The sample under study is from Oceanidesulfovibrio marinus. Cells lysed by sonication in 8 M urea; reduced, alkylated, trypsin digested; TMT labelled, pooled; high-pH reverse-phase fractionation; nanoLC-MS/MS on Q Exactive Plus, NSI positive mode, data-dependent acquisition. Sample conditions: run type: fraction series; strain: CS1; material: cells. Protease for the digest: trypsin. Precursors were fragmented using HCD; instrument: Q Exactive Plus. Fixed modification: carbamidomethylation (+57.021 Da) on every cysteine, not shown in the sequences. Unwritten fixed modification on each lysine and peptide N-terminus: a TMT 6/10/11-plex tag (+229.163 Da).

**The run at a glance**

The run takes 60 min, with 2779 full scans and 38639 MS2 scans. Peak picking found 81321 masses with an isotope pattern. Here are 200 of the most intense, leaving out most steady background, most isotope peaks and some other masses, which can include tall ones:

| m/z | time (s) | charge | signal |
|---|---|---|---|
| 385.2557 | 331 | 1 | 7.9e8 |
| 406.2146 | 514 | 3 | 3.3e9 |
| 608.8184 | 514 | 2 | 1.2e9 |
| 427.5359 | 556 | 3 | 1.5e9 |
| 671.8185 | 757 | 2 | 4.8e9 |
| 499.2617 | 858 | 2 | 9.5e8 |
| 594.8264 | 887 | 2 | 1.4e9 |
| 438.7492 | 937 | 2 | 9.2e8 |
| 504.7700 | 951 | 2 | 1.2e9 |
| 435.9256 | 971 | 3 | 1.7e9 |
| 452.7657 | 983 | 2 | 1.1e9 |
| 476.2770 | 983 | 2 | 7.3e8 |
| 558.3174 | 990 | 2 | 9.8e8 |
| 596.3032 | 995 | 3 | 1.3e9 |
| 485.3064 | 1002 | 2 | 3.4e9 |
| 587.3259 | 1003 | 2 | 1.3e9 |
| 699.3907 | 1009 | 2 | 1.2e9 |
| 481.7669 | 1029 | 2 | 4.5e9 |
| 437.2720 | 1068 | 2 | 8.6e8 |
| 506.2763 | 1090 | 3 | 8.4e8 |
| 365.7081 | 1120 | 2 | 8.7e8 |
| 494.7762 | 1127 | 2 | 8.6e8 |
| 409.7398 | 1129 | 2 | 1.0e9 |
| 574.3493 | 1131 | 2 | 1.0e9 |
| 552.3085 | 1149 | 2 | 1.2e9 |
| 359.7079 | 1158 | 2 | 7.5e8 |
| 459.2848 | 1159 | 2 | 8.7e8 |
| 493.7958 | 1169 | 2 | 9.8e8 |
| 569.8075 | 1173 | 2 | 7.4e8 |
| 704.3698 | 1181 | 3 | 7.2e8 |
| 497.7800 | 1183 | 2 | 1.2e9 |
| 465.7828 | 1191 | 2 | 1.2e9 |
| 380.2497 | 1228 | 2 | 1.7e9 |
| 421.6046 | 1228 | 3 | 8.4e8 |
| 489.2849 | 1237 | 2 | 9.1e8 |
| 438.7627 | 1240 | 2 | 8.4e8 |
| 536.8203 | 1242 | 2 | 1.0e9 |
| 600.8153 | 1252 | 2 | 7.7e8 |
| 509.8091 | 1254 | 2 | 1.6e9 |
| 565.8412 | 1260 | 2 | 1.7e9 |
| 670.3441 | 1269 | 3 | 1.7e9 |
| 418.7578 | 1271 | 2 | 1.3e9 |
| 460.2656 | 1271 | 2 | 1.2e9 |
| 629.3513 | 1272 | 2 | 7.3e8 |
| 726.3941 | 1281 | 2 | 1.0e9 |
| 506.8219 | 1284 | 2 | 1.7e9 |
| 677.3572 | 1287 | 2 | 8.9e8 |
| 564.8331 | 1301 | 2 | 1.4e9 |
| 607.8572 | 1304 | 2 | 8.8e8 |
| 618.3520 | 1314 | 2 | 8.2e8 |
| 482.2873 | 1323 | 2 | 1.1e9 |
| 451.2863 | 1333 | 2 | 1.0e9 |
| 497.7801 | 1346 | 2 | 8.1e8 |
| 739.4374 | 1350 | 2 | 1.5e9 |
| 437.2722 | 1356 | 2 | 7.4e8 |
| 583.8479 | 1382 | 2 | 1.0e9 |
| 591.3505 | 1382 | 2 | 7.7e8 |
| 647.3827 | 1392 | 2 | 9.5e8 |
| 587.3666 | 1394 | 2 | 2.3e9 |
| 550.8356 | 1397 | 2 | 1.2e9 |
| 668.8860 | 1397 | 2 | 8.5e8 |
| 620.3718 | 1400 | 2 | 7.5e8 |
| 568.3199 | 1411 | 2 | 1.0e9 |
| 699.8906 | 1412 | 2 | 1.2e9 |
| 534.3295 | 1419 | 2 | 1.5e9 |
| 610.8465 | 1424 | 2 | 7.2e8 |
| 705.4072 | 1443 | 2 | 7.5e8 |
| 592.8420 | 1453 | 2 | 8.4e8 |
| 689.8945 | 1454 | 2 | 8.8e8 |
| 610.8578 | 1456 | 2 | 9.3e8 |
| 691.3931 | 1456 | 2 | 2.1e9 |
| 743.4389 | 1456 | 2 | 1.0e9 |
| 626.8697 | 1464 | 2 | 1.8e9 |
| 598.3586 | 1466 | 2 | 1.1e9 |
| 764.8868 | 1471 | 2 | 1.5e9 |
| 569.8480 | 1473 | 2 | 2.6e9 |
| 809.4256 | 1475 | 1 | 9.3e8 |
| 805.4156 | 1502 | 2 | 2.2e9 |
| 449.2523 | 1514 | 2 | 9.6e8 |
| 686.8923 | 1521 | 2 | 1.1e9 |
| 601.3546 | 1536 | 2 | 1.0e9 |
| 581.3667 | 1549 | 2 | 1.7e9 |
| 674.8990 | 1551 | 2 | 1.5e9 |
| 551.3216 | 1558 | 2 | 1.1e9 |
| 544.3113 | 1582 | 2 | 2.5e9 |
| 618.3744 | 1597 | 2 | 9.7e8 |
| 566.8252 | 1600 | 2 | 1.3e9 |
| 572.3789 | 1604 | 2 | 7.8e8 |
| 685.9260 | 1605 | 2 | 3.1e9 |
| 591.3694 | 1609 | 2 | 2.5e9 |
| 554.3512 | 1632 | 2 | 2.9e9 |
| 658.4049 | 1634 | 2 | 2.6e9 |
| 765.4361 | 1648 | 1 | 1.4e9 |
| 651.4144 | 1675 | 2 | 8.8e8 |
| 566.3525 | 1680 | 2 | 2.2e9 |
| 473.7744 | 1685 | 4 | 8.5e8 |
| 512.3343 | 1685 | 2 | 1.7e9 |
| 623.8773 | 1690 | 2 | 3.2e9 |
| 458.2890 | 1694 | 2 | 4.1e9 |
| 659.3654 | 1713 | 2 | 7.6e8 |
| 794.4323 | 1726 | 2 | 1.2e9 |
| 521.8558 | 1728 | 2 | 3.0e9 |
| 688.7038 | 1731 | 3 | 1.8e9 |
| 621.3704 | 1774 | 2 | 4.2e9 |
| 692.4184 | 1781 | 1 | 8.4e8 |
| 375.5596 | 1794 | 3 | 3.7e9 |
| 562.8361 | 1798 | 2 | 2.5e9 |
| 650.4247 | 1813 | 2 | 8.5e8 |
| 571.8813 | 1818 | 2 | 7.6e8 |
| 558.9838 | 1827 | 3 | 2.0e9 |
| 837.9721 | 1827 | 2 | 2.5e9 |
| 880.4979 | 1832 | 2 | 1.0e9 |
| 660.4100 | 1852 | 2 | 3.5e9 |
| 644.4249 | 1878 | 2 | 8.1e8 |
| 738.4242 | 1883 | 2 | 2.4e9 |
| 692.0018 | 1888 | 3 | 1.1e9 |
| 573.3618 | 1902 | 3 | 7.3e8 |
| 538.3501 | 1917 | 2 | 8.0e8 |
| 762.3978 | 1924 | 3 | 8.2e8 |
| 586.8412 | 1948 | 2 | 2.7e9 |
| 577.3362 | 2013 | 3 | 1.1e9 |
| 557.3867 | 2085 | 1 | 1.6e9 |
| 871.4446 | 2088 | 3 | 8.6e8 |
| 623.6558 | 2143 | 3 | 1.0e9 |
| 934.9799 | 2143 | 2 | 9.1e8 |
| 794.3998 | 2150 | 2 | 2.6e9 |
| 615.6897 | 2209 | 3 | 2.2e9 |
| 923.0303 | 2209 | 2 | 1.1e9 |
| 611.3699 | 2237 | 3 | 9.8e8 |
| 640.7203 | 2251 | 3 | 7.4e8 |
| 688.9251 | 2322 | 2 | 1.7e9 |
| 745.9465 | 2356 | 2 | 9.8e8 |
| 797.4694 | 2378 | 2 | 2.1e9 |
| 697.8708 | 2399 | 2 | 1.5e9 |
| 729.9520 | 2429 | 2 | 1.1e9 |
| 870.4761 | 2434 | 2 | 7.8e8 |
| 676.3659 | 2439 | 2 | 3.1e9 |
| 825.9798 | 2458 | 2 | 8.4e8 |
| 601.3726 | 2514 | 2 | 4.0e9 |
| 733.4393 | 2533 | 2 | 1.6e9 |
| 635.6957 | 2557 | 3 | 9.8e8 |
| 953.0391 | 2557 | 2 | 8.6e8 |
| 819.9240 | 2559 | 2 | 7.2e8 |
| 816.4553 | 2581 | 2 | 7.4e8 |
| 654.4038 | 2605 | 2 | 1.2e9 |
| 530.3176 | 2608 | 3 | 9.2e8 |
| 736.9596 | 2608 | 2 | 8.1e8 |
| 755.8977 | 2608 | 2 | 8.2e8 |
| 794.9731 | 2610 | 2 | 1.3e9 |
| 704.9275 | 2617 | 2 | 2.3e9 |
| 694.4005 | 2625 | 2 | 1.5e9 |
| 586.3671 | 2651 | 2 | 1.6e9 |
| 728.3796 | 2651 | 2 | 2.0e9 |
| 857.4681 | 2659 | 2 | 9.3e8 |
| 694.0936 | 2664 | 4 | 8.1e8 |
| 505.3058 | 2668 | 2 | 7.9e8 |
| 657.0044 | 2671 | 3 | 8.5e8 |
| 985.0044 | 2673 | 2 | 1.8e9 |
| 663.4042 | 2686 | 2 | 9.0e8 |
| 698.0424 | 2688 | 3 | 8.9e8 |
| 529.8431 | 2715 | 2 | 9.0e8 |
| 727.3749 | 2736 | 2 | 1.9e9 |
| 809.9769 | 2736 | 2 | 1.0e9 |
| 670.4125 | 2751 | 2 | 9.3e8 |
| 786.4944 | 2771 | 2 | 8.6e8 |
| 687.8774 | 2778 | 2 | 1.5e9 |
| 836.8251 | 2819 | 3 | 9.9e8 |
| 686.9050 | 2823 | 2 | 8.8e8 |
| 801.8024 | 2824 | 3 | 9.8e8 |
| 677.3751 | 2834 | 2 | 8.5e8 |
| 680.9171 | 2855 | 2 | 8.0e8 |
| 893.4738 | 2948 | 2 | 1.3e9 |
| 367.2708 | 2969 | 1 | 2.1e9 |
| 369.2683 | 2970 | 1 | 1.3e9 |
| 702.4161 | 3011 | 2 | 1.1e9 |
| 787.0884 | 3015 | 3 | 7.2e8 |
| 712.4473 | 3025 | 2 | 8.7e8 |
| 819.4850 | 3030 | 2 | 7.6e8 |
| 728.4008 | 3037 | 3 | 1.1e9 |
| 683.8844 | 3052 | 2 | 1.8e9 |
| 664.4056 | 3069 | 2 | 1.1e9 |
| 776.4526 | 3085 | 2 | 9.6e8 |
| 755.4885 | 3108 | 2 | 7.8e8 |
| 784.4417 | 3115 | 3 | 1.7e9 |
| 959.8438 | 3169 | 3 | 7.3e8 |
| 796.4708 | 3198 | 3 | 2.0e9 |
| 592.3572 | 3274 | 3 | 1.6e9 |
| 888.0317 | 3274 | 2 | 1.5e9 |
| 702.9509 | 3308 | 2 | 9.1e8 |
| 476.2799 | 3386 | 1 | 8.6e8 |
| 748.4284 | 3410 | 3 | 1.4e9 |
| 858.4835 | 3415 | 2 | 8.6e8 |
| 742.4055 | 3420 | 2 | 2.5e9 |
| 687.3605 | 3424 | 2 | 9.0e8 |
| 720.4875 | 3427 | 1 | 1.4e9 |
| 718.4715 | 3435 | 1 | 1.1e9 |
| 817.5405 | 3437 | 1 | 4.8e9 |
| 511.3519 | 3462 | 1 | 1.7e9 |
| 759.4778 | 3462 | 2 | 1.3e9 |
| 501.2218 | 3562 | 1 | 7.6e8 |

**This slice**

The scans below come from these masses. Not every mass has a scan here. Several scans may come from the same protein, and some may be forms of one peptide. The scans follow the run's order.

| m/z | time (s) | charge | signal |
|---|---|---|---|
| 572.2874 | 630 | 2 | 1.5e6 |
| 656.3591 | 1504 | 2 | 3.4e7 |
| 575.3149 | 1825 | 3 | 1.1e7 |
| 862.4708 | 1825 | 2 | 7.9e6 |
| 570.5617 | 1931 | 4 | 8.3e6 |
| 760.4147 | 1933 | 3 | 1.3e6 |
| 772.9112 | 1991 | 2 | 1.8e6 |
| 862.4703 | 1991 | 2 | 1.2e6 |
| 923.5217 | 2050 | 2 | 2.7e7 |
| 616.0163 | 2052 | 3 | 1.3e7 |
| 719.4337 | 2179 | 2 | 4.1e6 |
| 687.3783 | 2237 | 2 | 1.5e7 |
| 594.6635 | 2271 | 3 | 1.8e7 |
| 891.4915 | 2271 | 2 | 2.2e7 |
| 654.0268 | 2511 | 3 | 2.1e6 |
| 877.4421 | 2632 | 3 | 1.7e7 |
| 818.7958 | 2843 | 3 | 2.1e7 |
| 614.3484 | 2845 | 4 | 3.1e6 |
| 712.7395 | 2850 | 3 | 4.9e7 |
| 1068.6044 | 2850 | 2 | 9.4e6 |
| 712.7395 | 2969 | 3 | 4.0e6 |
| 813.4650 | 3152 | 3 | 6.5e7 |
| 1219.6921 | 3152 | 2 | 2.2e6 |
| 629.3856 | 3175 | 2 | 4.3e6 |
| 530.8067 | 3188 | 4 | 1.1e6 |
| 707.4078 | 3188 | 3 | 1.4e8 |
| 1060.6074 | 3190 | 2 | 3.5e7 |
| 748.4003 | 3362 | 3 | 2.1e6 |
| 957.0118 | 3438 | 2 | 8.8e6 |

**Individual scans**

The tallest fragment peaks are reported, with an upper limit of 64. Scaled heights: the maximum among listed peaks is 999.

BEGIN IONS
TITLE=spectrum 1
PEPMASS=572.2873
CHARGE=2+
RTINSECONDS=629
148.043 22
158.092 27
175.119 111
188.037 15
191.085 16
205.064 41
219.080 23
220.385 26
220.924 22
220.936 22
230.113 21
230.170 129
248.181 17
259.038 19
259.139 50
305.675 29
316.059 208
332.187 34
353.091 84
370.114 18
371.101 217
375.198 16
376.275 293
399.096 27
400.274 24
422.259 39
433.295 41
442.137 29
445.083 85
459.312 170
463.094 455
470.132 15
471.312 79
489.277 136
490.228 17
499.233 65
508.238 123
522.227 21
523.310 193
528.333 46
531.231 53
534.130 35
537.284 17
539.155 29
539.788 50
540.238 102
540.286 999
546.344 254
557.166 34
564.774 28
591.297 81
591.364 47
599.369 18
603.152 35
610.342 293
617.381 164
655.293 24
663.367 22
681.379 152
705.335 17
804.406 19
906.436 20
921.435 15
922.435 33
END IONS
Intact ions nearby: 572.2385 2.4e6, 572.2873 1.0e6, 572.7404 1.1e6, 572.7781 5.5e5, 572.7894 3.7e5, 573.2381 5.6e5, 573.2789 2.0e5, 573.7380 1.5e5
Candidate sequences: no confident match

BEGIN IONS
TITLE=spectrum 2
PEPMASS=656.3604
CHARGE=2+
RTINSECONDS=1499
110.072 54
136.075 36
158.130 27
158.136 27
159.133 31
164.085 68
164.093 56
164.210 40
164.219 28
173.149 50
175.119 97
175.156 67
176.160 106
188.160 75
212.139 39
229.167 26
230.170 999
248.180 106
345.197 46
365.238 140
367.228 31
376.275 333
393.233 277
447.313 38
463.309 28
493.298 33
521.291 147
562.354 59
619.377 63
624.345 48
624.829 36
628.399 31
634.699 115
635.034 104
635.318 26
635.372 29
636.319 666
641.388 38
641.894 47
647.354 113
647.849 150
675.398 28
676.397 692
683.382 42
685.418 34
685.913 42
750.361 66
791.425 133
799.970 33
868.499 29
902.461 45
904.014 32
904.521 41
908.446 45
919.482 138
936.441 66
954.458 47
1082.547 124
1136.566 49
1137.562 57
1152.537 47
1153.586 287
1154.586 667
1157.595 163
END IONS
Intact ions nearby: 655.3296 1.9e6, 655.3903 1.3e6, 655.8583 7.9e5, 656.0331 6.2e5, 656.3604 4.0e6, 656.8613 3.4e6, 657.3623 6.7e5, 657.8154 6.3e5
Candidate sequences: {"YQDGGWK": "99%"}
Source protein: Uncharacterized protein (DQK91_00635, A0A6P1ZPJ1)
Fragment matches: y1 376.28; y2 562.35; y3 619.38; y4 676.40; y5 791.43; y6 919.48; b1 393.23; b2 521.29; b3 636.32; b5 750.36; b6 936.44; y6-NH3 902.46; a1 365.24; a2 493.30; a6 908.45; precursor-H2O++ 647.35; precursor-NH3++ 647.85; immonium Y 136.08; tag ion 230.17

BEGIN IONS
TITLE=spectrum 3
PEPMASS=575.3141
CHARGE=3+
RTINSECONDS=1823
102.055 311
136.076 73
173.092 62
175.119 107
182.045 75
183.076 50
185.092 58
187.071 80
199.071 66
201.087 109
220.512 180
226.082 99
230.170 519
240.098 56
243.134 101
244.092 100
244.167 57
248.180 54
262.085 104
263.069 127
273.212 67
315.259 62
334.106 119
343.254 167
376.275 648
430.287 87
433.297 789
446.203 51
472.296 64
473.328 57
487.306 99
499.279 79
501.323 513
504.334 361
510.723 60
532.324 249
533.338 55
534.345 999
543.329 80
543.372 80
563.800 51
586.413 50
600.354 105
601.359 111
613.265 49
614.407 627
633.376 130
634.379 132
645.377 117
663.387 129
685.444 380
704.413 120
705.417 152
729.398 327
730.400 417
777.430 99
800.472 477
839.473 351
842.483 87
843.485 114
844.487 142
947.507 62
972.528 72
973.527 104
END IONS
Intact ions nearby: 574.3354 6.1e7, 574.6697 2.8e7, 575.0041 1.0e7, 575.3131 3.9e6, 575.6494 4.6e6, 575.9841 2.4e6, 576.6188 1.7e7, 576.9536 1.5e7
Candidate sequences: {"LSAIADM[Oxidation]NETGK": "99%"}
Source protein: Probable glycine dehydrogenase (decarboxylating) subunit 1 (gcvPA, A0A6P1ZF21)
Fragment matches: y1 376.28; y2 433.30; y3 534.35; y4 663.39; y5 777.43; b1 343.25; b2 430.29; b3 501.32; b4 614.41; b5 685.44; b6 800.47; b7 947.51; y4-H2O 645.38; a1 315.26; a3 473.33; a4 586.41; internal AD 187.07; internal NE-H2O 226.08; internal NE 244.09; internal M[Oxidation]N 262.09; internal DM[Oxidation] 263.07; internal ADM[Oxidation] 334.11; immonium E 102.06; tag ion 230.17

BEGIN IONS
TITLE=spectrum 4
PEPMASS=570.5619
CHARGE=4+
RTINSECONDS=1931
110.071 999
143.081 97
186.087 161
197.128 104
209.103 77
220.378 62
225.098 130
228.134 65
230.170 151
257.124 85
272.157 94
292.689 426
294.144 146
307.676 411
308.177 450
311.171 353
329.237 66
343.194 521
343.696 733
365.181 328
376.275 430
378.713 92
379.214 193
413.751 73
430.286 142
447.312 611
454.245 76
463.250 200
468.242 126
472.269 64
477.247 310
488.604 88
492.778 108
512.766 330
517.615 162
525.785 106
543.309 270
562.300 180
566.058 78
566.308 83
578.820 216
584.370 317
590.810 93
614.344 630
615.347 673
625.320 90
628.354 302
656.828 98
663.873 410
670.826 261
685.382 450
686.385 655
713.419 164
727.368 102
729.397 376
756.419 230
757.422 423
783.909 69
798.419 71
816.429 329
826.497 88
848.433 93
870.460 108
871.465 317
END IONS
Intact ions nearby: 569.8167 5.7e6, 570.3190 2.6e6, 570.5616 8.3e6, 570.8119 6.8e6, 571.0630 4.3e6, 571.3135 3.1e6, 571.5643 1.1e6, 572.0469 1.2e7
Candidate sequences: {"VTPSDSHAVGCILEHAK": "99%"}
Source protein: ABC transporter substrate-binding protein (E8L03_09810, A0ABX6NF42)
Fragment matches: y1 376.28; y2 447.31; y3 584.37; y3++ 292.69; y4 713.42; y5 826.50; y5++ 413.75; y8++ 578.82; y9++ 628.35; y10++ 663.87; y11+++ 488.60; y12+++ 517.62; b1 329.24; b2 430.29; b5 729.40; b6 816.43; b7++ 477.25; b8++ 512.77; b9++ 562.30; b10++ 590.81; b11++ 670.83; b12++ 727.37; b13++ 783.91; b14++ 848.43; b6-H2O 798.42; b7-H2O++ 468.24; precursor-H2O++++ 566.06; precursor-NH3++++ 566.31; internal HA 209.10; internal SH 225.10; internal AVG 228.13; immonium H 110.07; tag ion 230.17

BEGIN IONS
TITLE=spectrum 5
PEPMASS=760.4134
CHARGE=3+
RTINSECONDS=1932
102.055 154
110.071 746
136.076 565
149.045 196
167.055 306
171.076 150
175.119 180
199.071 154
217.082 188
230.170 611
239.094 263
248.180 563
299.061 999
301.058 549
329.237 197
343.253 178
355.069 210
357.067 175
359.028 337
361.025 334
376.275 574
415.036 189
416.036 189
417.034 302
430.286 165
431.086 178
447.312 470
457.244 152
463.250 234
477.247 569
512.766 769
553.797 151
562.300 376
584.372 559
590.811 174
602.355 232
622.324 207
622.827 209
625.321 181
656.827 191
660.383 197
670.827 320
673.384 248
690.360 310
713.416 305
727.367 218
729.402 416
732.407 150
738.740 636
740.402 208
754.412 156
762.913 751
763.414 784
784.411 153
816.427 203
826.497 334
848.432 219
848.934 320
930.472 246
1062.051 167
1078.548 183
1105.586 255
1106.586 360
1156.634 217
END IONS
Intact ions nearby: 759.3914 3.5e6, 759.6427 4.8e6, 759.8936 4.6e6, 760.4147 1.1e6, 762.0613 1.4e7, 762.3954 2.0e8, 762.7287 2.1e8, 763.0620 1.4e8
The same neutral mass as scan 4, at another charge and at about the same time. Shared peaks include scan 4's b11++, b12++, b14++, y1, y2, y3, y4 and y5.
Candidate sequences: {"VTPSDSHAVGCILEHAK": "99%"}
Source protein: ABC transporter substrate-binding protein (E8L03_09810, A0ABX6NF42)
Fragment matches: y1 376.28; y2 447.31; y3 584.37; y4 713.42; y5 826.50; y8 1156.63; y11++ 732.41; b1 329.24; b2 430.29; b5 729.40; b6 816.43; b7++ 477.25; b8++ 512.77; b9++ 562.30; b10++ 590.81; b11++ 670.83; b12++ 727.37; b14++ 848.43; b9-H2O 1105.59; precursor-H2O+++ 754.41; immonium E 102.06; immonium H 110.07; tag ion 230.17; b14++ iso1 848.93

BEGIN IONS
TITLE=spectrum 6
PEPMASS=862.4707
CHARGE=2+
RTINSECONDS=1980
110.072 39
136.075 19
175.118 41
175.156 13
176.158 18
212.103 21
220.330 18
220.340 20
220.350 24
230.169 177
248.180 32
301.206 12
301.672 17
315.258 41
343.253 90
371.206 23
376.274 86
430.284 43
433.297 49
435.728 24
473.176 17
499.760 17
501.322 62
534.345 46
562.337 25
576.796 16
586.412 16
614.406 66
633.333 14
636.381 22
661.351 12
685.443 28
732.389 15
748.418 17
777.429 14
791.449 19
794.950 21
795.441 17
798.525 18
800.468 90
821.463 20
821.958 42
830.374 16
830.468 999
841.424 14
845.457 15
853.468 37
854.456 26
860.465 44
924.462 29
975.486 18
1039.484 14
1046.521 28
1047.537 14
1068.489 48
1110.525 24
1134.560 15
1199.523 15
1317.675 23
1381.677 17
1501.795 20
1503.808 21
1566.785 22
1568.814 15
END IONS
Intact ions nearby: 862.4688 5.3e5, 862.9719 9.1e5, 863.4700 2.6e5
The same neutral mass as scan 3, at another charge, but 3 min later. The peaks in common include that scan's b3, b4, b5, b6, y1, y2, y3 and y5.
Candidate sequences: {"LSAIADM[Oxidation]NETGK": "99%"}
Source protein: Probable glycine dehydrogenase (decarboxylating) subunit 1 (gcvPA, A0A6P1ZF21)
Fragment matches: y1 376.27; y2 433.30; y3 534.35; y5 777.43; y6 924.46; y7 1039.48; y8 1110.53; y11 1381.68; b1 343.25; b2 430.28; b3 501.32; b4 614.41; b5 685.44; b6 800.47; y6-CH4SO 860.47; y7-CH4SO 975.49; y8-CH4SO 1046.52; y11-CH4SO 1317.68; a1 315.26; a4 586.41; precursor-CH4SO++ 830.47; precursor-H2O++ 853.47; tag ion 230.17

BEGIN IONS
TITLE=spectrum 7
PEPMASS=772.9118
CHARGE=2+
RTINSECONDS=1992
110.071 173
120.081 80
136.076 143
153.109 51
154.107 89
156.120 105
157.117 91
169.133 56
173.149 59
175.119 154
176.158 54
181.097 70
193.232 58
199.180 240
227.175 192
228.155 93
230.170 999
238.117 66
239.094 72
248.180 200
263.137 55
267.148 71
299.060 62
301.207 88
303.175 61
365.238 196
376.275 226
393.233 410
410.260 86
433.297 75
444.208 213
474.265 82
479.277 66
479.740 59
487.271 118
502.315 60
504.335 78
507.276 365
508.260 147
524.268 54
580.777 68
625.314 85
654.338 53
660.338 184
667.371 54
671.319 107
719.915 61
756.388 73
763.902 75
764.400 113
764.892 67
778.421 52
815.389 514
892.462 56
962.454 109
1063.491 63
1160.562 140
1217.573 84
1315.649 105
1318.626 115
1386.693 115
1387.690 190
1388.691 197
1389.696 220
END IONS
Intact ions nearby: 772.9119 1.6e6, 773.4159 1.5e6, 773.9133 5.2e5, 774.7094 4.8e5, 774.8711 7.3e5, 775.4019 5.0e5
Candidate sequences: no peptide assigned

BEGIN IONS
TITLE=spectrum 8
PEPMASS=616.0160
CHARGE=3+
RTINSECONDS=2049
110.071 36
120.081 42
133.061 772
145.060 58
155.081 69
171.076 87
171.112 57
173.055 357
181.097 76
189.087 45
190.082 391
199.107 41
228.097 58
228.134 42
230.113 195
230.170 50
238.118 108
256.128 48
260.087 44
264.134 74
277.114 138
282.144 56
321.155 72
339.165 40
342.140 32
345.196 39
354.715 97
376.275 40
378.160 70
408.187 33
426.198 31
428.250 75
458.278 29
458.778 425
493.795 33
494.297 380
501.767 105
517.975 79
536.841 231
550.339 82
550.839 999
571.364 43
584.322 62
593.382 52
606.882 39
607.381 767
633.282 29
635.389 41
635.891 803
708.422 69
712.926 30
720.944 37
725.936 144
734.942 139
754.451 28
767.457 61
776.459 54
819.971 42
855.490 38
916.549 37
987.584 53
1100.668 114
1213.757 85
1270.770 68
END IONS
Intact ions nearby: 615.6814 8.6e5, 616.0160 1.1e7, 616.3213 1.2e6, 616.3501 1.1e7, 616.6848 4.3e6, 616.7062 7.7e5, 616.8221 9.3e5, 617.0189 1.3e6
Candidate sequences: {"DKVDAIIGPTTSGN": "99%"}
Source protein: ABC transporter substrate-binding protein (E8L03_09810, A0ABX6NF42)
Fragment matches: y1 133.06; y2 190.08; y3 277.11; y4 378.16; y7 633.28; b1 345.20; b4 916.55; b4++ 458.78; b5 987.58; b5++ 494.30; b6 1100.67; b6++ 550.84; b7 1213.76; b7++ 607.38; b8 1270.77; b8++ 635.89; b10++ 734.94; y2-NH3 173.06; y3-NH3 260.09; b10-H2O++ 725.94; b11-H2O++ 776.46; b12-H2O++ 819.97; internal SG 145.06; internal GP 155.08; internal TS-H2O 171.08; internal IG 171.11; internal PT-H2O 181.10; internal TS 189.09; internal PT 199.11; internal GPT-H2O 238.12; internal GPT 256.13; tag ion 230.17

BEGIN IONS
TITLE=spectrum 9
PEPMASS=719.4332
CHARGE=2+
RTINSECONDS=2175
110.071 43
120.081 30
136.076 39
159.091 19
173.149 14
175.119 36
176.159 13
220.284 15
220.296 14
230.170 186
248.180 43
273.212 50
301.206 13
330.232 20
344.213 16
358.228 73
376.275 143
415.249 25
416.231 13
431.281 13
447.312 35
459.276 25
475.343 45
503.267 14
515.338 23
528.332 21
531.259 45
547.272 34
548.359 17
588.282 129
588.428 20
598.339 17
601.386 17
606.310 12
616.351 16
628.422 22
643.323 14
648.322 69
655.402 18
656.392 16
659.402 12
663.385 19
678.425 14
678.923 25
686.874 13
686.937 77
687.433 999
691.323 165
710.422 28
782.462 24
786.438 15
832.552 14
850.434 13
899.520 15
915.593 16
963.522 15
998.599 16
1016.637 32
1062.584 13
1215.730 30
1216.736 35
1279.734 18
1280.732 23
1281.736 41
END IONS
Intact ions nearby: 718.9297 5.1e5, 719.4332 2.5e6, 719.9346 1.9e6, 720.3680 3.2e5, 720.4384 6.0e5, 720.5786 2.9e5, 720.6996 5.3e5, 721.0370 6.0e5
Candidate sequences: {"QTM[Oxidation]IMIVK": "90%"}
Source protein: ABC transporter substrate-binding protein (E8L03_09810, A0ABX6NF42)
Fragment matches: y1 376.28; y2 475.34; y3 588.43; y5 832.55; b1 358.23; b2 459.28; b3 606.31; b5 850.43; b6 963.52; b7 1062.58; y6-CH4SO 915.59; y7-CH4SO 1016.64; b5-CH4SO 786.44; b6-CH4SO 899.52; a1 330.23; a2 431.28; precursor-CH4SO++ 687.43; precursor-H2O++ 710.42; tag ion 230.17

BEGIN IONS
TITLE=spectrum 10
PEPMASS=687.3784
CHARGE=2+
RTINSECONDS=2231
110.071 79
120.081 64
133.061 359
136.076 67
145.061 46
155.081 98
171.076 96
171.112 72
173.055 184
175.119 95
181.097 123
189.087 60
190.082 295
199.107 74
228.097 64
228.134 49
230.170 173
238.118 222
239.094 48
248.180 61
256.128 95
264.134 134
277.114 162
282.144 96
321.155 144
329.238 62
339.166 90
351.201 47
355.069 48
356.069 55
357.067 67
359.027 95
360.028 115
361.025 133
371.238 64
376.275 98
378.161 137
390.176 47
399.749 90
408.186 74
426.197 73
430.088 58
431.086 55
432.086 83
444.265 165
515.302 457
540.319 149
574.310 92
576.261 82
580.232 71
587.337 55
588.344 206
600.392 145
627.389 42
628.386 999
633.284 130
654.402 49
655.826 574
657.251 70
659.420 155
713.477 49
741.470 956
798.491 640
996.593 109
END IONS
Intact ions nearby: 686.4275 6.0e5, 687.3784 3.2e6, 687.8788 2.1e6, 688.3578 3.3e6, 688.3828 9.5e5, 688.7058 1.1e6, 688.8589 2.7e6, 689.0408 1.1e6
Compared with scan 8, this peptide measures about 472.28 Da lighter. Shared peaks include scan 8's y1, y2, y3, y4 and y7. Shifted by that mass: that scan's b4 to 444.27 (b2 here), b5 to 515.30 (b3 here), b6 to 628.39 (b4 here), b7 to 741.47 (b5 here), b8 to 798.49 (b6 here).
Candidate sequences: {"VDAIIGPTTSGN": "99%"}
Source protein: ABC transporter substrate-binding protein (E8L03_09810, A0ABX6NF42)
Fragment matches: y1 133.06; y2 190.08; y3 277.11; y4 378.16; y6 576.26; y7 633.28; b1 329.24; b2 444.27; b3 515.30; b4 628.39; b5 741.47; b6 798.49; b8 996.59; y2-NH3 173.06; a4 600.39; a5 713.48; internal SG 145.06; internal GP 155.08; internal TS-H2O 171.08; internal IG 171.11; internal PT-H2O 181.10; internal TS 189.09; internal PT 199.11; internal GPT-H2O 238.12; internal GPT 256.13; tag ion 230.17

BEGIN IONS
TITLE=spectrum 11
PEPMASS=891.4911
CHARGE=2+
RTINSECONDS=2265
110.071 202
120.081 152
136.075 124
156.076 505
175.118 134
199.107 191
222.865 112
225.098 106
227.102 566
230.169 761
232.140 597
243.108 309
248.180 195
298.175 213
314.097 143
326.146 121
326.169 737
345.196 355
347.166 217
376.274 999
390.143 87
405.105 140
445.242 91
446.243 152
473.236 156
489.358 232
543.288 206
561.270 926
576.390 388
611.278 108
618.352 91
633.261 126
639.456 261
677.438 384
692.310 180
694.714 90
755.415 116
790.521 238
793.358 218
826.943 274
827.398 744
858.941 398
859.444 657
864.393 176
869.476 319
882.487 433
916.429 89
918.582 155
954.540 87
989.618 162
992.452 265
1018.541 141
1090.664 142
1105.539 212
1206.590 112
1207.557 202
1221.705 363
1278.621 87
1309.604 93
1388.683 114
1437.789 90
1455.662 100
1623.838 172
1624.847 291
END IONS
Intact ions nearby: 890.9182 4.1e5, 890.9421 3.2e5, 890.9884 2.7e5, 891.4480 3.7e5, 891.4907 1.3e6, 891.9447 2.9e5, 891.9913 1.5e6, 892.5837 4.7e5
Candidate sequences: {"DTDMTAQLTSIK": "99%"}
Source protein: ABC transporter substrate-binding protein (E8L03_09810, A0ABX6NF42)
Fragment matches: y1 376.27; y2 489.36; y3 576.39; y4 677.44; y5 790.52; y6 918.58; y7 989.62; y8 1090.66; y9 1221.71; y11 1437.79; b1 345.20; b2 446.24; b3 561.27; b4 692.31; b5 793.36; b6 864.39; b7 992.45; b8 1105.54; b9 1206.59; b11-H2O 1388.68; precursor-H2O++ 882.49; tag ion 230.17

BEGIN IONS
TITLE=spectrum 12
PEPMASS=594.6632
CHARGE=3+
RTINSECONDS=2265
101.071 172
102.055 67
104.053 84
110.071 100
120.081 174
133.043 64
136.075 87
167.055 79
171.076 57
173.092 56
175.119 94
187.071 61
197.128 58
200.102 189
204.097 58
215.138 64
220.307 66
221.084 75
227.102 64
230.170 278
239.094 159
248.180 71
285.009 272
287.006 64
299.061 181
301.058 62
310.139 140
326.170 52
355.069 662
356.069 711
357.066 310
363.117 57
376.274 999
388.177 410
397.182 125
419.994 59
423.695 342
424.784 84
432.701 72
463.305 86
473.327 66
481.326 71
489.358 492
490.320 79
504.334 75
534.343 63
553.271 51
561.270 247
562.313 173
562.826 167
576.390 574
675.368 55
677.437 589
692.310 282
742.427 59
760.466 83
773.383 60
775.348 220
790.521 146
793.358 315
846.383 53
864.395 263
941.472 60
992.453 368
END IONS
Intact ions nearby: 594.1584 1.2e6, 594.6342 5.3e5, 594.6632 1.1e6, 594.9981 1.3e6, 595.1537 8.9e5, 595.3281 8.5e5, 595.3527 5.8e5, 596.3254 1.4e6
Same neutral mass as scan 11, at another charge and at about the same time. Recurring here: scan 11's b5, b6, b7, y1, y2, y3, y4 and y5.
Candidate sequences: {"DTDMTAQLTSIK": "99%"}
Source protein: ABC transporter substrate-binding protein (E8L03_09810, A0ABX6NF42)
Fragment matches: y1 376.27; y2 489.36; y3 576.39; y4 677.44; y5 790.52; b3 561.27; b4 692.31; b5 793.36; b6 864.40; b7 992.45; b5-H2O 775.35; b6-H2O 846.38; internal TA 173.09; internal LT-H2O 197.13; internal AQ 200.10; internal LT 215.14; immonium Q 101.07; immonium M 104.05; tag ion 230.17

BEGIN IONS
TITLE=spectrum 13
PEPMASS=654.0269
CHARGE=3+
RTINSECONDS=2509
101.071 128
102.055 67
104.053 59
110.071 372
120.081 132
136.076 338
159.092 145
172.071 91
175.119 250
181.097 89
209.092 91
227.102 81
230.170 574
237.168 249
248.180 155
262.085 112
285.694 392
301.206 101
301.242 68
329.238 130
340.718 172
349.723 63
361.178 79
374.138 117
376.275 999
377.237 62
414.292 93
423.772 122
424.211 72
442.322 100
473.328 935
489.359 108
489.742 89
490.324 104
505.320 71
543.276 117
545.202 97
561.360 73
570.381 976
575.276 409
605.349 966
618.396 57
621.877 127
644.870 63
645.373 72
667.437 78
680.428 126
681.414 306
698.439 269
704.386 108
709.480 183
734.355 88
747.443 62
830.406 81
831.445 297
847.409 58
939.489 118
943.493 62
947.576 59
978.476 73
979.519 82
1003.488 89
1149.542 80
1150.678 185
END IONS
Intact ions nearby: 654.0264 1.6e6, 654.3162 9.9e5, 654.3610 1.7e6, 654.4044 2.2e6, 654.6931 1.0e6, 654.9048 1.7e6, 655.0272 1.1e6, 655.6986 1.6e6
Candidate sequences: {"FLDPEM[Oxidation]NGIQPPK": "99%"}
Source protein: Uncharacterized protein (DQK91_00635, A0A6P1ZPJ1)
Fragment matches: y1 376.28; y2 473.33; y2++ 237.17; y3 570.38; y3++ 285.69; y4 698.44; y4++ 349.72; b1 377.24; b2 490.32; b3 605.35; b5 831.45; b6 978.48; b8 1149.54; y4-H2O 680.43; y4-NH3 681.41; internal NG 172.07; internal PE-H2O 209.09; internal PE 227.10; internal M[Oxidation]N 262.09; internal PEM[Oxidation] 374.14; internal PEM[Oxidation]NG 545.20; immonium Q 101.07; immonium E 102.06; immonium M 104.05; immonium F 120.08; tag ion 230.17

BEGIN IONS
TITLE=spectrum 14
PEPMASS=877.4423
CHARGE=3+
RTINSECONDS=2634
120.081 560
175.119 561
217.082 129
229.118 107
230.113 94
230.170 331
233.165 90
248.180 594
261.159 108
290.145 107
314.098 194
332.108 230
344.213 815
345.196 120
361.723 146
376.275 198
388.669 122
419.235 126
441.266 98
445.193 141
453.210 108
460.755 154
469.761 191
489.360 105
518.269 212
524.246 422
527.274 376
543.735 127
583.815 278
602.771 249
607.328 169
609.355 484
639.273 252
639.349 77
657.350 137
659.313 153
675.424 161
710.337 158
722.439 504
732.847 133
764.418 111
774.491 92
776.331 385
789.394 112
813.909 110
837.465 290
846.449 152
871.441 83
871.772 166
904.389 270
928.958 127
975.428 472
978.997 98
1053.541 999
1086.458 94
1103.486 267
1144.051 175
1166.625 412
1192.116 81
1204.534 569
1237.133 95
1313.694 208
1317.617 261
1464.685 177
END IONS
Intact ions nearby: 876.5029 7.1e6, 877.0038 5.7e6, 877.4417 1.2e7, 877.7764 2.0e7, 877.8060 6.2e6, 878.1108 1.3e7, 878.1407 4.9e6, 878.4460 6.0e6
Candidate sequences: {"NPPAIDTDIFLTQAQHDAYDR": "99%"}
Source protein: Uncharacterized protein (DQK91_00635, A0A6P1ZPJ1)
Fragment matches: y1 175.12; y2 290.15; y3 453.21; y4 524.25; y5 639.27; y6 776.33; y6++ 388.67; y7 904.39; y8 975.43; y9 1103.49; y10 1204.53; y10++ 602.77; y11 1317.62; y11++ 659.31; y12 1464.69; y12++ 732.85; y13++ 789.39; y20++ 1144.05; b1 344.21; b2 441.27; b4 609.36; b5 722.44; b6 837.47; b8 1053.54; b9 1166.63; b10 1313.69; y9-NH3 1086.46; y9-NH3++ 543.74; precursor-H2O+++ 871.44; precursor-NH3+++ 871.77; internal DT 217.08; internal ID 229.12; internal TQ 230.11; internal IF-CO 233.17; internal IF 261.16; internal DTD-H2O 314.10; internal DTD 332.11; internal IDTD 445.19; immonium F 120.08; tag ion 230.17

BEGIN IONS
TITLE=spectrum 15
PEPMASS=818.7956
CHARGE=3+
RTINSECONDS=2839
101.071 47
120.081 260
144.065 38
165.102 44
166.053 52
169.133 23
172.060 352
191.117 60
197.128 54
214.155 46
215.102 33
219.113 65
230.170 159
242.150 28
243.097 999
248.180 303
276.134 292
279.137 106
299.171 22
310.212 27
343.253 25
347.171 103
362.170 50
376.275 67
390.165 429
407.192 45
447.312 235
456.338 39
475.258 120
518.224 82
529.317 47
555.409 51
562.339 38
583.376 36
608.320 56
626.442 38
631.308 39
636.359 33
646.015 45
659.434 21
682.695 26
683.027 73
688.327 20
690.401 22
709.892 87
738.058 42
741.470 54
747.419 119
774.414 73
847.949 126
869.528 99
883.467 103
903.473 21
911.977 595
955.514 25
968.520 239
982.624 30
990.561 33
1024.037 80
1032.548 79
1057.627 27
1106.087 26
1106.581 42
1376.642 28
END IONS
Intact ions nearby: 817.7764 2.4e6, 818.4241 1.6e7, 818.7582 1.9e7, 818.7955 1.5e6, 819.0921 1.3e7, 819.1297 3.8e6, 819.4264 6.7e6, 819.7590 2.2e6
Candidate sequences: {"LIVADQIADDNPQKPVLM[Oxidation]": "90%"}
Source protein: ABC transporter substrate-binding protein (E8L03_09810, A0ABX6NF42)
Fragment matches: y1 166.05; y2 279.14; y4 475.26; y7 1057.63; y7++ 529.32; b1 343.25; b2 456.34; b3 555.41; b4 626.44; b5 741.47; b6 869.53; b14++ 990.56; immonium Q 101.07; tag ion 230.17

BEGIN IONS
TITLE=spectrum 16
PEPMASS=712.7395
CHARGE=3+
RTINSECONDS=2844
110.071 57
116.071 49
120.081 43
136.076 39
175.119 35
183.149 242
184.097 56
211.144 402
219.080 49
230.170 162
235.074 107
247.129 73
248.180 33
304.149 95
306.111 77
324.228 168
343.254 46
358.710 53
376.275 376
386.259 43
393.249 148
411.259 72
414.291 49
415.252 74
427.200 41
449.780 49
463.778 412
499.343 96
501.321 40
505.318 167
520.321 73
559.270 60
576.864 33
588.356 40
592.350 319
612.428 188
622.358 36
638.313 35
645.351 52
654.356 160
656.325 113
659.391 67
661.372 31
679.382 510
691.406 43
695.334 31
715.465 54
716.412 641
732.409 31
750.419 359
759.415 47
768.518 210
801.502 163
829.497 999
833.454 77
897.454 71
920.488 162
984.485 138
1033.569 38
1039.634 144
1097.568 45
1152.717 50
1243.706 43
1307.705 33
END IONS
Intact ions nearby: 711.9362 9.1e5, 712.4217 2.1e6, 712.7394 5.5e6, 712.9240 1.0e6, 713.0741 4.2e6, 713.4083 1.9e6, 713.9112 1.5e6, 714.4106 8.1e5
Candidate sequences: {"IASSAGIPLLSM[Oxidation]ASSEK": "99%"}
Source protein: ABC transporter substrate-binding protein (E8L03_09810, A0ABX6NF42)
Fragment matches: y1 376.28; y2 505.32; y3 592.35; y4 679.38; y5 750.42; y6 897.45; y7 984.49; y8 1097.57; y10 1307.71; y10++ 654.36; b1 343.25; b2 414.29; b3 501.32; b4 588.36; b5 659.39; b6 716.41; b7 829.50; b9 1039.63; b10 1152.72; y4-H2O 661.37; y5-H2O 732.41; y6-CH4SO 833.45; y7-CH4SO 920.49; y8-CH4SO 1033.57; y10-CH4SO 1243.71; y10-CH4SO++ 622.36; y10-H2O++ 645.35; a7 801.50; precursor-CH4SO+++ 691.41; internal IP-CO 183.15; internal IP 211.14; internal M[Oxidation]A 219.08; internal SM[Oxidation] 235.07; internal SM[Oxidation]A 306.11; internal IPL 324.23; internal PLLS 411.26; tag ion 230.17

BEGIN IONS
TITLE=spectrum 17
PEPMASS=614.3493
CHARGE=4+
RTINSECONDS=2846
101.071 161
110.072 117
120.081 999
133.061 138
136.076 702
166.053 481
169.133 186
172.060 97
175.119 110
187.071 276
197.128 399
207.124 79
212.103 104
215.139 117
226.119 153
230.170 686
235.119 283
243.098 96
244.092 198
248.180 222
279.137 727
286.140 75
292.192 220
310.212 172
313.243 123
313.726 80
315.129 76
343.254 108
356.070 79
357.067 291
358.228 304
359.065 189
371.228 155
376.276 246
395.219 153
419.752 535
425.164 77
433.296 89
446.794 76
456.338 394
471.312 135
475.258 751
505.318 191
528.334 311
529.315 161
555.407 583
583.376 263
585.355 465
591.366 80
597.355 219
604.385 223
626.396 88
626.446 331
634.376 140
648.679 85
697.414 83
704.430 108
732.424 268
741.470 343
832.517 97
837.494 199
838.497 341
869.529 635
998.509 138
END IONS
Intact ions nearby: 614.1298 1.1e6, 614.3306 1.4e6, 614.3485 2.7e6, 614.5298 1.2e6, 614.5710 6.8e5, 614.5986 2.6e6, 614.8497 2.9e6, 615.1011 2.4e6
The same neutral mass as scan 15, in a different charge state and at about the same time. Recurring here: scan 15's b3, b4, b5, b6, y1, y2, y4 and y7++.
Candidate sequences: {"LIVADQIADDNPQKPVLM[Oxidation]": "99%"}
Source protein: ABC transporter substrate-binding protein (E8L03_09810, A0ABX6NF42)
Fragment matches: y1 166.05; y2 279.14; y4 475.26; y5 832.52; y7++ 529.32; b1 343.25; b2 456.34; b3 555.41; b4 626.45; b5 741.47; b6 869.53; y2-CH4SO 215.14; internal VAD 286.14; internal PVL 310.21; internal ADQ 315.13; internal PQK 583.38; internal NPQK 697.41; immonium Q 101.07; tag ion 230.17

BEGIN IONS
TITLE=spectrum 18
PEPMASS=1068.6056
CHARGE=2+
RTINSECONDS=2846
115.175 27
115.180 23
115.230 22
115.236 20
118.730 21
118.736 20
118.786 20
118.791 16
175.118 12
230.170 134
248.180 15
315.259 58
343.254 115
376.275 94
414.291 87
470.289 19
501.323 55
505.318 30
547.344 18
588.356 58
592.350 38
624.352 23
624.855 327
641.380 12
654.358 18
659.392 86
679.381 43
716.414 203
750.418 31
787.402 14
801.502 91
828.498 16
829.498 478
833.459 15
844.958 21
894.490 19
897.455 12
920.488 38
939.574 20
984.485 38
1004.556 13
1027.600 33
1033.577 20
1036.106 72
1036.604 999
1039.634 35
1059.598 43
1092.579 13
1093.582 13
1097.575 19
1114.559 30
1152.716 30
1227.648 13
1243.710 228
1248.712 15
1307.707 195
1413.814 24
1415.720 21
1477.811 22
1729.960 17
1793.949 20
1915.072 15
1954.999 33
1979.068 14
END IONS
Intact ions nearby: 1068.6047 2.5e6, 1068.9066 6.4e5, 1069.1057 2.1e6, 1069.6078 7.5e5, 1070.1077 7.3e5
Same neutral mass as scan 16, at another charge and at about the same time. The peaks in common include that scan's y3, y4, y5, y6, y7, y8, y10 and y10++.
Candidate sequences: {"IASSAGIPLLSM[Oxidation]ASSEK": "99%"}
Source protein: ABC transporter substrate-binding protein (E8L03_09810, A0ABX6NF42)
Fragment matches: y1 376.28; y2 505.32; y3 592.35; y4 679.38; y5 750.42; y6 897.46; y7 984.49; y8 1097.58; y10 1307.71; y10++ 654.36; y12 1477.81; y16 1793.95; b1 343.25; b2 414.29; b3 501.32; b4 588.36; b5 659.39; b6 716.41; b7 829.50; b9 1039.63; b10 1152.72; y6-CH4SO 833.46; y7-CH4SO 920.49; y8-CH4SO 1033.58; y10-CH4SO 1243.71; y12-CH4SO 1413.81; y16-CH4SO 1729.96; b5-H2O 641.38; a1 315.26; a7 801.50; precursor-CH4SO++ 1036.60; precursor-H2O++ 1059.60; tag ion 230.17

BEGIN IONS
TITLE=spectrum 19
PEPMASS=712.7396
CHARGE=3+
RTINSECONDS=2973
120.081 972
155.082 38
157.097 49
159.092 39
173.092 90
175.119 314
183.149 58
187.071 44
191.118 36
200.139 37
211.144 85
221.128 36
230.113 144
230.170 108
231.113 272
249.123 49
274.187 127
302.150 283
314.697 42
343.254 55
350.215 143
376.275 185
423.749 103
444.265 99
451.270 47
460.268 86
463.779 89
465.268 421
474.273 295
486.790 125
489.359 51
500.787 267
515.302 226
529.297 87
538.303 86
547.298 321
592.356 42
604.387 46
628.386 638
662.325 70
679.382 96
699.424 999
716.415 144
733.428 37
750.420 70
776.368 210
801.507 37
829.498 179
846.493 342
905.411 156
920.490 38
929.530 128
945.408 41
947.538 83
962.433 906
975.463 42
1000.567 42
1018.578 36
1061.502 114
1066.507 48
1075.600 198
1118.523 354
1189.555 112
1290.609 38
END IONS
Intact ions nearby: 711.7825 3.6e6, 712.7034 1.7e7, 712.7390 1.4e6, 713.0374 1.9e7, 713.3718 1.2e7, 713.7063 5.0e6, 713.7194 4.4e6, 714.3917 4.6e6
The same precursor as scan 16, but 2 min later. Shared peaks include scan 16's b1, b6, b7, y1, y3, y4 and y5.
Candidate sequences: {"IASSAGIPLLSM[Oxidation]ASSEK": "90%"}
Source protein: ABC transporter substrate-binding protein (E8L03_09810, A0ABX6NF42)
Fragment matches: y1 376.28; y3 592.36; y4 679.38; y5 750.42; b1 343.25; b6 716.42; b7 829.50; y7-CH4SO 920.49; a7 801.51; tag ion 230.17
Likely also present: VDAIAFTAGVGENDSWVR (3+), giving y1 175.12; y2 274.19; b2 444.27; y3 460.27; b3 515.30; y4 547.30; b4 628.39; y5 662.33; b5 699.42; y6 776.37; b6 846.49; y7 905.41; b7 947.54; y8 962.43; b8 1018.58; y9 1061.50; b9 1075.60; y10 1118.52; y11 1189.56; y12 1290.61

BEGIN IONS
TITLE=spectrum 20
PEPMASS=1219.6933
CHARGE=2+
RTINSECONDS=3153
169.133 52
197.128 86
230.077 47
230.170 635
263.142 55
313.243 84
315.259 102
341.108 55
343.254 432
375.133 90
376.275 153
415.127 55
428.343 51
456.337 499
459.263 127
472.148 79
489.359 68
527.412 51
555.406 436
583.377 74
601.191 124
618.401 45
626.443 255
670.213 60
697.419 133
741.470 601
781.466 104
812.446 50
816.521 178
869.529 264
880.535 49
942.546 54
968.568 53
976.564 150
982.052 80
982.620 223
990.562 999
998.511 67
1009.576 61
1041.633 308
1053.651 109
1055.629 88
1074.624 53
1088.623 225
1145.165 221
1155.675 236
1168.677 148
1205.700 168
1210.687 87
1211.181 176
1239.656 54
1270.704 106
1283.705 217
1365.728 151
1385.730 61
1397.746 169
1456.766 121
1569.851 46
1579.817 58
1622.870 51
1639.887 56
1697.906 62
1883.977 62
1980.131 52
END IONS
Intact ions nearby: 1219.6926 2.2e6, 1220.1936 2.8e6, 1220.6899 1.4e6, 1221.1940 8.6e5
Relative to scan 15, the neutral mass is about 15.99 Da lighter. The peaks in common include that scan's b1, b2, b3, b4, b5, b6 and b14++. Shifted by that mass: scan 15's y2 to 263.14, y4 to 459.26, y7 to 1041.63.
Candidate sequences: {"LIVADQIADDNPQKPVLM": "99%"}
Source protein: ABC transporter substrate-binding protein (E8L03_09810, A0ABX6NF42)
Fragment matches: y2 263.14; y4 459.26; y5 816.52; y7 1041.63; y8 1155.68; y9 1270.70; y10 1385.73; y11 1456.77; y12 1569.85; y13 1697.91; y15 1883.98; b1 343.25; b2 456.34; b3 555.41; b4 626.44; b5 741.47; b6 869.53; b7 982.62; b8 1053.65; b9 1168.68; b10 1283.71; b11 1397.75; b13 1622.87; b14 1980.13; b14++ 990.56; b16++ 1088.62; b17++ 1145.17; b14-NH3++ 982.05; a1 315.26; a2 428.34; a3 527.41; precursor-H2O++ 1210.69; precursor-NH3++ 1211.18; internal PV-CO 169.13; internal PV 197.13; internal DN 230.08; internal PQK 583.38; internal NPQK 697.42; tag ion 230.17

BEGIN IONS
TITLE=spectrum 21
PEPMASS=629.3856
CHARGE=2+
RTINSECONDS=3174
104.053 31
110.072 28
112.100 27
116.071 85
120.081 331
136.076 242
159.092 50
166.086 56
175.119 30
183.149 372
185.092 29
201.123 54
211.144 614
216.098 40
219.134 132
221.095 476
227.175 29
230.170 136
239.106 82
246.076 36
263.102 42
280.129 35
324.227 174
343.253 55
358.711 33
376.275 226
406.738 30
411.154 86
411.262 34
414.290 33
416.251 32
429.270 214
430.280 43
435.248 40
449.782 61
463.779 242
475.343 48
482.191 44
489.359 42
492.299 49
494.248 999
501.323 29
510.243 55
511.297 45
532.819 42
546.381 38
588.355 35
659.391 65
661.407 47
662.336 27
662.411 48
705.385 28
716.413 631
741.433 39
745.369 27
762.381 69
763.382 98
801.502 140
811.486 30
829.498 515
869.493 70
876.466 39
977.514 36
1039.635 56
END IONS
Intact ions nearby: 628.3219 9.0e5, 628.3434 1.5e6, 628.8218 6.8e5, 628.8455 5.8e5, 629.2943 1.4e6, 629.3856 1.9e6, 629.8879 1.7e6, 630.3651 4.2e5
Relative to scan 18, this peptide measures about 878.44 Da lighter. The peaks in common include scan 18's b1, b2, b3, b4, b5, b6, b7 and b9. Shifted by that mass: that scan's y8 to 219.13 (y2 here), y10 to 429.27 (y4 here).
Candidate sequences: {"IASSAGIPLLS": "99%"}
Source protein: ABC transporter substrate-binding protein (E8L03_09810, A0ABX6NF42)
Fragment matches: y2 219.13; y4 429.27; b1 343.25; b2 414.29; b3 501.32; b4 588.36; b5 659.39; b6 716.41; b7 829.50; b9 1039.64; y2-H2O 201.12; y4-H2O 411.26; b7-H2O 811.49; a7 801.50; internal SAG 216.10; internal IPL 324.23; tag ion 230.17

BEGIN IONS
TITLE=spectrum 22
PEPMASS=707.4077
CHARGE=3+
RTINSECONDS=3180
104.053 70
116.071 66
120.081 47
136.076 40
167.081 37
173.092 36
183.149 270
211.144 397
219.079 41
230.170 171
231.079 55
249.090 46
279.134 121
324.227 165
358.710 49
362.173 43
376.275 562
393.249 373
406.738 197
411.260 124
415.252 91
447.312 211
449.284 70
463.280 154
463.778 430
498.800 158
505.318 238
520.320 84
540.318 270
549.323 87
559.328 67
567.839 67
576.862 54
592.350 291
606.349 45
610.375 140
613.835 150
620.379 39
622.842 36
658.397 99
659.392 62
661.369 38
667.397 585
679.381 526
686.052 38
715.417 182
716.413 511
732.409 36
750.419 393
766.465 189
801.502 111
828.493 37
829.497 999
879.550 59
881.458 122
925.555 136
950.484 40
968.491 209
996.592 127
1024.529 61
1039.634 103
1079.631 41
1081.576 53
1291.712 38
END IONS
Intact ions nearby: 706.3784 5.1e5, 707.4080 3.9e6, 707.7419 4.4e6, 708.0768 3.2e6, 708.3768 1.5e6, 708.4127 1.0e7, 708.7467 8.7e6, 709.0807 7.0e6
Compared with scan 18, the neutral mass is about 16.00 Da lighter. The peaks in common include that scan's b6, b7, b9, y1, y2, y3, y4 and y5. Moved by the same mass: scan 18's y6 to 881.46, y7 to 968.49, y8 to 1081.58, y10 to 1291.71.
Candidate sequences: {"IASSAGIPLLSMASSEK": "99%"}
Source protein: ABC transporter substrate-binding protein (E8L03_09810, A0ABX6NF42)
Fragment matches: y1 376.28; y2 505.32; y3 592.35; y4 679.38; y5 750.42; y6 881.46; y7 968.49; y8 1081.58; y10 1291.71; b5 659.39; b6 716.41; b7 829.50; b9 1039.63; y4-H2O 661.37; y5-H2O 732.41; y7-H2O 950.48; a7 801.50; internal IP-CO 183.15; internal IP 211.14; internal SM 219.08; internal IPL 324.23; internal PLLS 411.26; immonium M 104.05; tag ion 230.17

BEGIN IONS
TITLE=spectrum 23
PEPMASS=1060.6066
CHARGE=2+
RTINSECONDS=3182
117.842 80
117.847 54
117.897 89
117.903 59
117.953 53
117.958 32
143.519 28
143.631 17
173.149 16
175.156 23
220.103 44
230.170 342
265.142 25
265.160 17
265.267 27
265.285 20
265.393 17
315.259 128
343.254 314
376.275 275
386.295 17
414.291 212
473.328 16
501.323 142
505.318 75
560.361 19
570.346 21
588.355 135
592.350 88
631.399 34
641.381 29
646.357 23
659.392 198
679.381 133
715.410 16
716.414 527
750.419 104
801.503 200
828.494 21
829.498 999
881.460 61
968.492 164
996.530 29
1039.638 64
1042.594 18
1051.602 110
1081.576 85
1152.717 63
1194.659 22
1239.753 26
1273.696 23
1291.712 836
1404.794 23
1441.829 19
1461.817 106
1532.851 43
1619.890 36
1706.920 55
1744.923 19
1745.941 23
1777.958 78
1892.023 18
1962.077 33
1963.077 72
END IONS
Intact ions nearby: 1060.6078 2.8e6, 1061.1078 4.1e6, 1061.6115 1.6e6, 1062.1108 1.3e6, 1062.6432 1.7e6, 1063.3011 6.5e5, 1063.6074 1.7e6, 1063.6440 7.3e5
Same neutral mass as scan 22, in a different charge state and at about the same time. Recurring here: scan 22's y2, y3, y4, y5, y6, y7, y8 and y10.
Candidate sequences: {"IASSAGIPLLSMASSEK": "99%"}
Source protein: ABC transporter substrate-binding protein (E8L03_09810, A0ABX6NF42)
Fragment matches: y1 376.28; y2 505.32; y3 592.35; y4 679.38; y5 750.42; y6 881.46; y7 968.49; y8 1081.58; y9 1194.66; y10 1291.71; y10++ 646.36; y11 1404.79; y12 1461.82; y13 1532.85; y14 1619.89; y15 1706.92; y16 1777.96; b1 343.25; b2 414.29; b3 501.32; b4 588.36; b5 659.39; b6 716.41; b7 829.50; b9 1039.64; b10 1152.72; b11 1239.75; b13 1441.83; b16 1744.92; y10-H2O 1273.70; b4-H2O 570.35; b5-H2O 641.38; a1 315.26; a2 386.30; a3 473.33; a4 560.36; a5 631.40; a7 801.50; precursor-H2O++ 1051.60; tag ion 230.17; b16 iso1 1745.94

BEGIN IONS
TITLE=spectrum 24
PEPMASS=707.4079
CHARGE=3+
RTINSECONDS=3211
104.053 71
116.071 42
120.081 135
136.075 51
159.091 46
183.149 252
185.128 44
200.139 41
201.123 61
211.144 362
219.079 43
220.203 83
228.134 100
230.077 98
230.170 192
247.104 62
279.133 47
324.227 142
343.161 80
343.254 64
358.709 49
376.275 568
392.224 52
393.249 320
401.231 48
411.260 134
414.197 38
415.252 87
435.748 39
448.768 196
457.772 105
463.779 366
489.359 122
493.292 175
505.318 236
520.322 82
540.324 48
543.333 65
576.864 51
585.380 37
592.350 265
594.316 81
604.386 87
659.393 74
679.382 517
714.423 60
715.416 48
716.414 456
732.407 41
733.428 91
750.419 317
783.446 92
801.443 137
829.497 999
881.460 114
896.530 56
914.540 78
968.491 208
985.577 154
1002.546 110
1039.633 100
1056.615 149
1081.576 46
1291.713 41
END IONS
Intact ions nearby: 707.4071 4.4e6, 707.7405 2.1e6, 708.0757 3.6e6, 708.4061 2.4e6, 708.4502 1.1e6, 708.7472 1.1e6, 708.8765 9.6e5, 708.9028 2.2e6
Same precursor as scan 22. Recurring here: scan 22's y2, y3, y4, y5, y6, y7, y8 and y10.
Candidate sequences: {"IASSAGIPLLSMASSEK": "99%"}
Source protein: ABC transporter substrate-binding protein (E8L03_09810, A0ABX6NF42)
Fragment matches: y1 376.28; y2 505.32; y3 592.35; y4 679.38; y5 750.42; y6 881.46; y7 968.49; y8 1081.58; y10 1291.71; b1 343.25; b5 659.39; b6 716.41; b7 829.50; b9 1039.63; y5-H2O 732.41; y14-H2O++ 801.44; internal IP-CO 183.15; internal LS 201.12; internal IP 211.14; internal SM 219.08; internal IPL 324.23; internal PLLS 411.26; immonium M 104.05; tag ion 230.17

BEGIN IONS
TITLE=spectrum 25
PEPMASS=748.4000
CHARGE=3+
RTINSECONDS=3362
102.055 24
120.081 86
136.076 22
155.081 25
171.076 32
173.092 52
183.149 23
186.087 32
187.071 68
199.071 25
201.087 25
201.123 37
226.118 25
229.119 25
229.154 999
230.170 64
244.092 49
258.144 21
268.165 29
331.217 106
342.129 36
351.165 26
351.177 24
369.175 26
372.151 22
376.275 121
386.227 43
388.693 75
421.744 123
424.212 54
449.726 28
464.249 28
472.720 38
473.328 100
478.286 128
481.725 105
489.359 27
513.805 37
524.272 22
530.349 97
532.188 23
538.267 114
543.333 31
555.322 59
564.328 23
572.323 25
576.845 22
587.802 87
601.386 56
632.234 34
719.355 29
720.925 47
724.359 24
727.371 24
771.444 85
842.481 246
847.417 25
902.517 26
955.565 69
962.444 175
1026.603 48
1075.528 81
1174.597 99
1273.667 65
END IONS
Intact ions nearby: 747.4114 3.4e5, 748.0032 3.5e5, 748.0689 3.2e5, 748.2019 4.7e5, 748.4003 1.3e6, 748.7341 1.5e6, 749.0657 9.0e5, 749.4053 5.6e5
Candidate sequences: {"TPGSM[Oxidation]GADIVVGEGQSLGLPL": "90%"}
Source protein: Probable glycine dehydrogenase (decarboxylating) subunit 1 (gcvPA, A0A6P1ZF21)
Fragment matches: y2 229.15; b1 331.22; b4 572.32; b5 719.36; b7 847.42; b8 962.44; b9 1075.53; b10 1174.60; b11 1273.67; internal GAD 244.09; internal SLG 258.14; internal GLP 268.17; internal GEGQ 372.15; immonium E 102.06; tag ion 230.17

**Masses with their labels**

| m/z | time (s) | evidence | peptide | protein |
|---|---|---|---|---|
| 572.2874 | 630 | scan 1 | not assigned | - |
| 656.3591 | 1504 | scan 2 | YQDGGWK | Uncharacterized protein (A0A6P1ZPJ1) |
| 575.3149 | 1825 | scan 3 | LSAIADM[Oxidation]NETGK | gcvPA |
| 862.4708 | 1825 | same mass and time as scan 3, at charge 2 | LSAIADM[Oxidation]NETGK | gcvPA |
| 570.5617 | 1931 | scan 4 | VTPSDSHAVGCILEHAK | ABC transporter substrate-binding protein (A0ABX6NF42) |
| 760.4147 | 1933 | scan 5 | VTPSDSHAVGCILEHAK | ABC transporter substrate-binding protein (A0ABX6NF42) |
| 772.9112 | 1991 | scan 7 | not assigned | - |
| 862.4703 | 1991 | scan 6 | LSAIADM[Oxidation]NETGK | gcvPA |
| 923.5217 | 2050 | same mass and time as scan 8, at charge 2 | DKVDAIIGPTTSGN | ABC transporter substrate-binding protein (A0ABX6NF42) |
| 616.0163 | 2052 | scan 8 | DKVDAIIGPTTSGN | ABC transporter substrate-binding protein (A0ABX6NF42) |
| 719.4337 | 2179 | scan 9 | QTM[Oxidation]IMIVK | ABC transporter substrate-binding protein (A0ABX6NF42) |
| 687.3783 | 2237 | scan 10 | VDAIIGPTTSGN | ABC transporter substrate-binding protein (A0ABX6NF42) |
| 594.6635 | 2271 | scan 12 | DTDMTAQLTSIK | ABC transporter substrate-binding protein (A0ABX6NF42) |
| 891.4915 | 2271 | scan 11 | DTDMTAQLTSIK | ABC transporter substrate-binding protein (A0ABX6NF42) |
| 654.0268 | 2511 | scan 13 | FLDPEM[Oxidation]NGIQPPK | Uncharacterized protein (A0A6P1ZPJ1) |
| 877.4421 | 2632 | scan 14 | NPPAIDTDIFLTQAQHDAYDR | Uncharacterized protein (A0A6P1ZPJ1) |
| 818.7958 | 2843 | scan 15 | LIVADQIADDNPQKPVLM[Oxidation] | ABC transporter substrate-binding protein (A0ABX6NF42) |
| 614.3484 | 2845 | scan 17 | LIVADQIADDNPQKPVLM[Oxidation] | ABC transporter substrate-binding protein (A0ABX6NF42) |
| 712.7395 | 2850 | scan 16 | IASSAGIPLLSM[Oxidation]ASSEK | ABC transporter substrate-binding protein (A0ABX6NF42) |
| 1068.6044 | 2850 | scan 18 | IASSAGIPLLSM[Oxidation]ASSEK | ABC transporter substrate-binding protein (A0ABX6NF42) |
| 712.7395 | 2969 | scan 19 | IASSAGIPLLSM[Oxidation]ASSEK | ABC transporter substrate-binding protein (A0ABX6NF42) |
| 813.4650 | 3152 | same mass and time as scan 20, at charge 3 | LIVADQIADDNPQKPVLM | ABC transporter substrate-binding protein (A0ABX6NF42) |
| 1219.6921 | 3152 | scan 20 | LIVADQIADDNPQKPVLM | ABC transporter substrate-binding protein (A0ABX6NF42) |
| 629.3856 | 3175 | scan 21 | IASSAGIPLLS | ABC transporter substrate-binding protein (A0ABX6NF42) |
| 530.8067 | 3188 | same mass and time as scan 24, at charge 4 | IASSAGIPLLSMASSEK | ABC transporter substrate-binding protein (A0ABX6NF42) |
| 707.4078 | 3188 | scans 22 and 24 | IASSAGIPLLSMASSEK | ABC transporter substrate-binding protein (A0ABX6NF42) |
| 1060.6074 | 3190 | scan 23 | IASSAGIPLLSMASSEK | ABC transporter substrate-binding protein (A0ABX6NF42) |
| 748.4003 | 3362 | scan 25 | TPGSM[Oxidation]GADIVVGEGQSLGLPL | gcvPA |
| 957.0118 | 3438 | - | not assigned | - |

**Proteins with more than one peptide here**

- Scans 2, 13 and 14: 3 peptides of Uncharacterized protein (DQK91_00635, A0A6P1ZPJ1). These scans cover residues 281-300 and 714-734 of its 776 residues.
- Scans 3, 6 and 25: 2 peptides of Probable glycine dehydrogenase (decarboxylating) subunit 1 (gcvPA, A0A6P1ZF21). These scans cover residues 54-65 and 246-266 of its 443 residues.
- Scans 4, 5, 8, 9, 10, 11, 12, 15, 16, 17, 18, 19, 20, 21, 22, 23 and 24: 8 peptides of ABC transporter substrate-binding protein (E8L03_09810, A0ABX6NF42). These scans cover residues 52-59, 97-110, 117-133, 145-161, 206-217 and 278-295 of its 385 residues.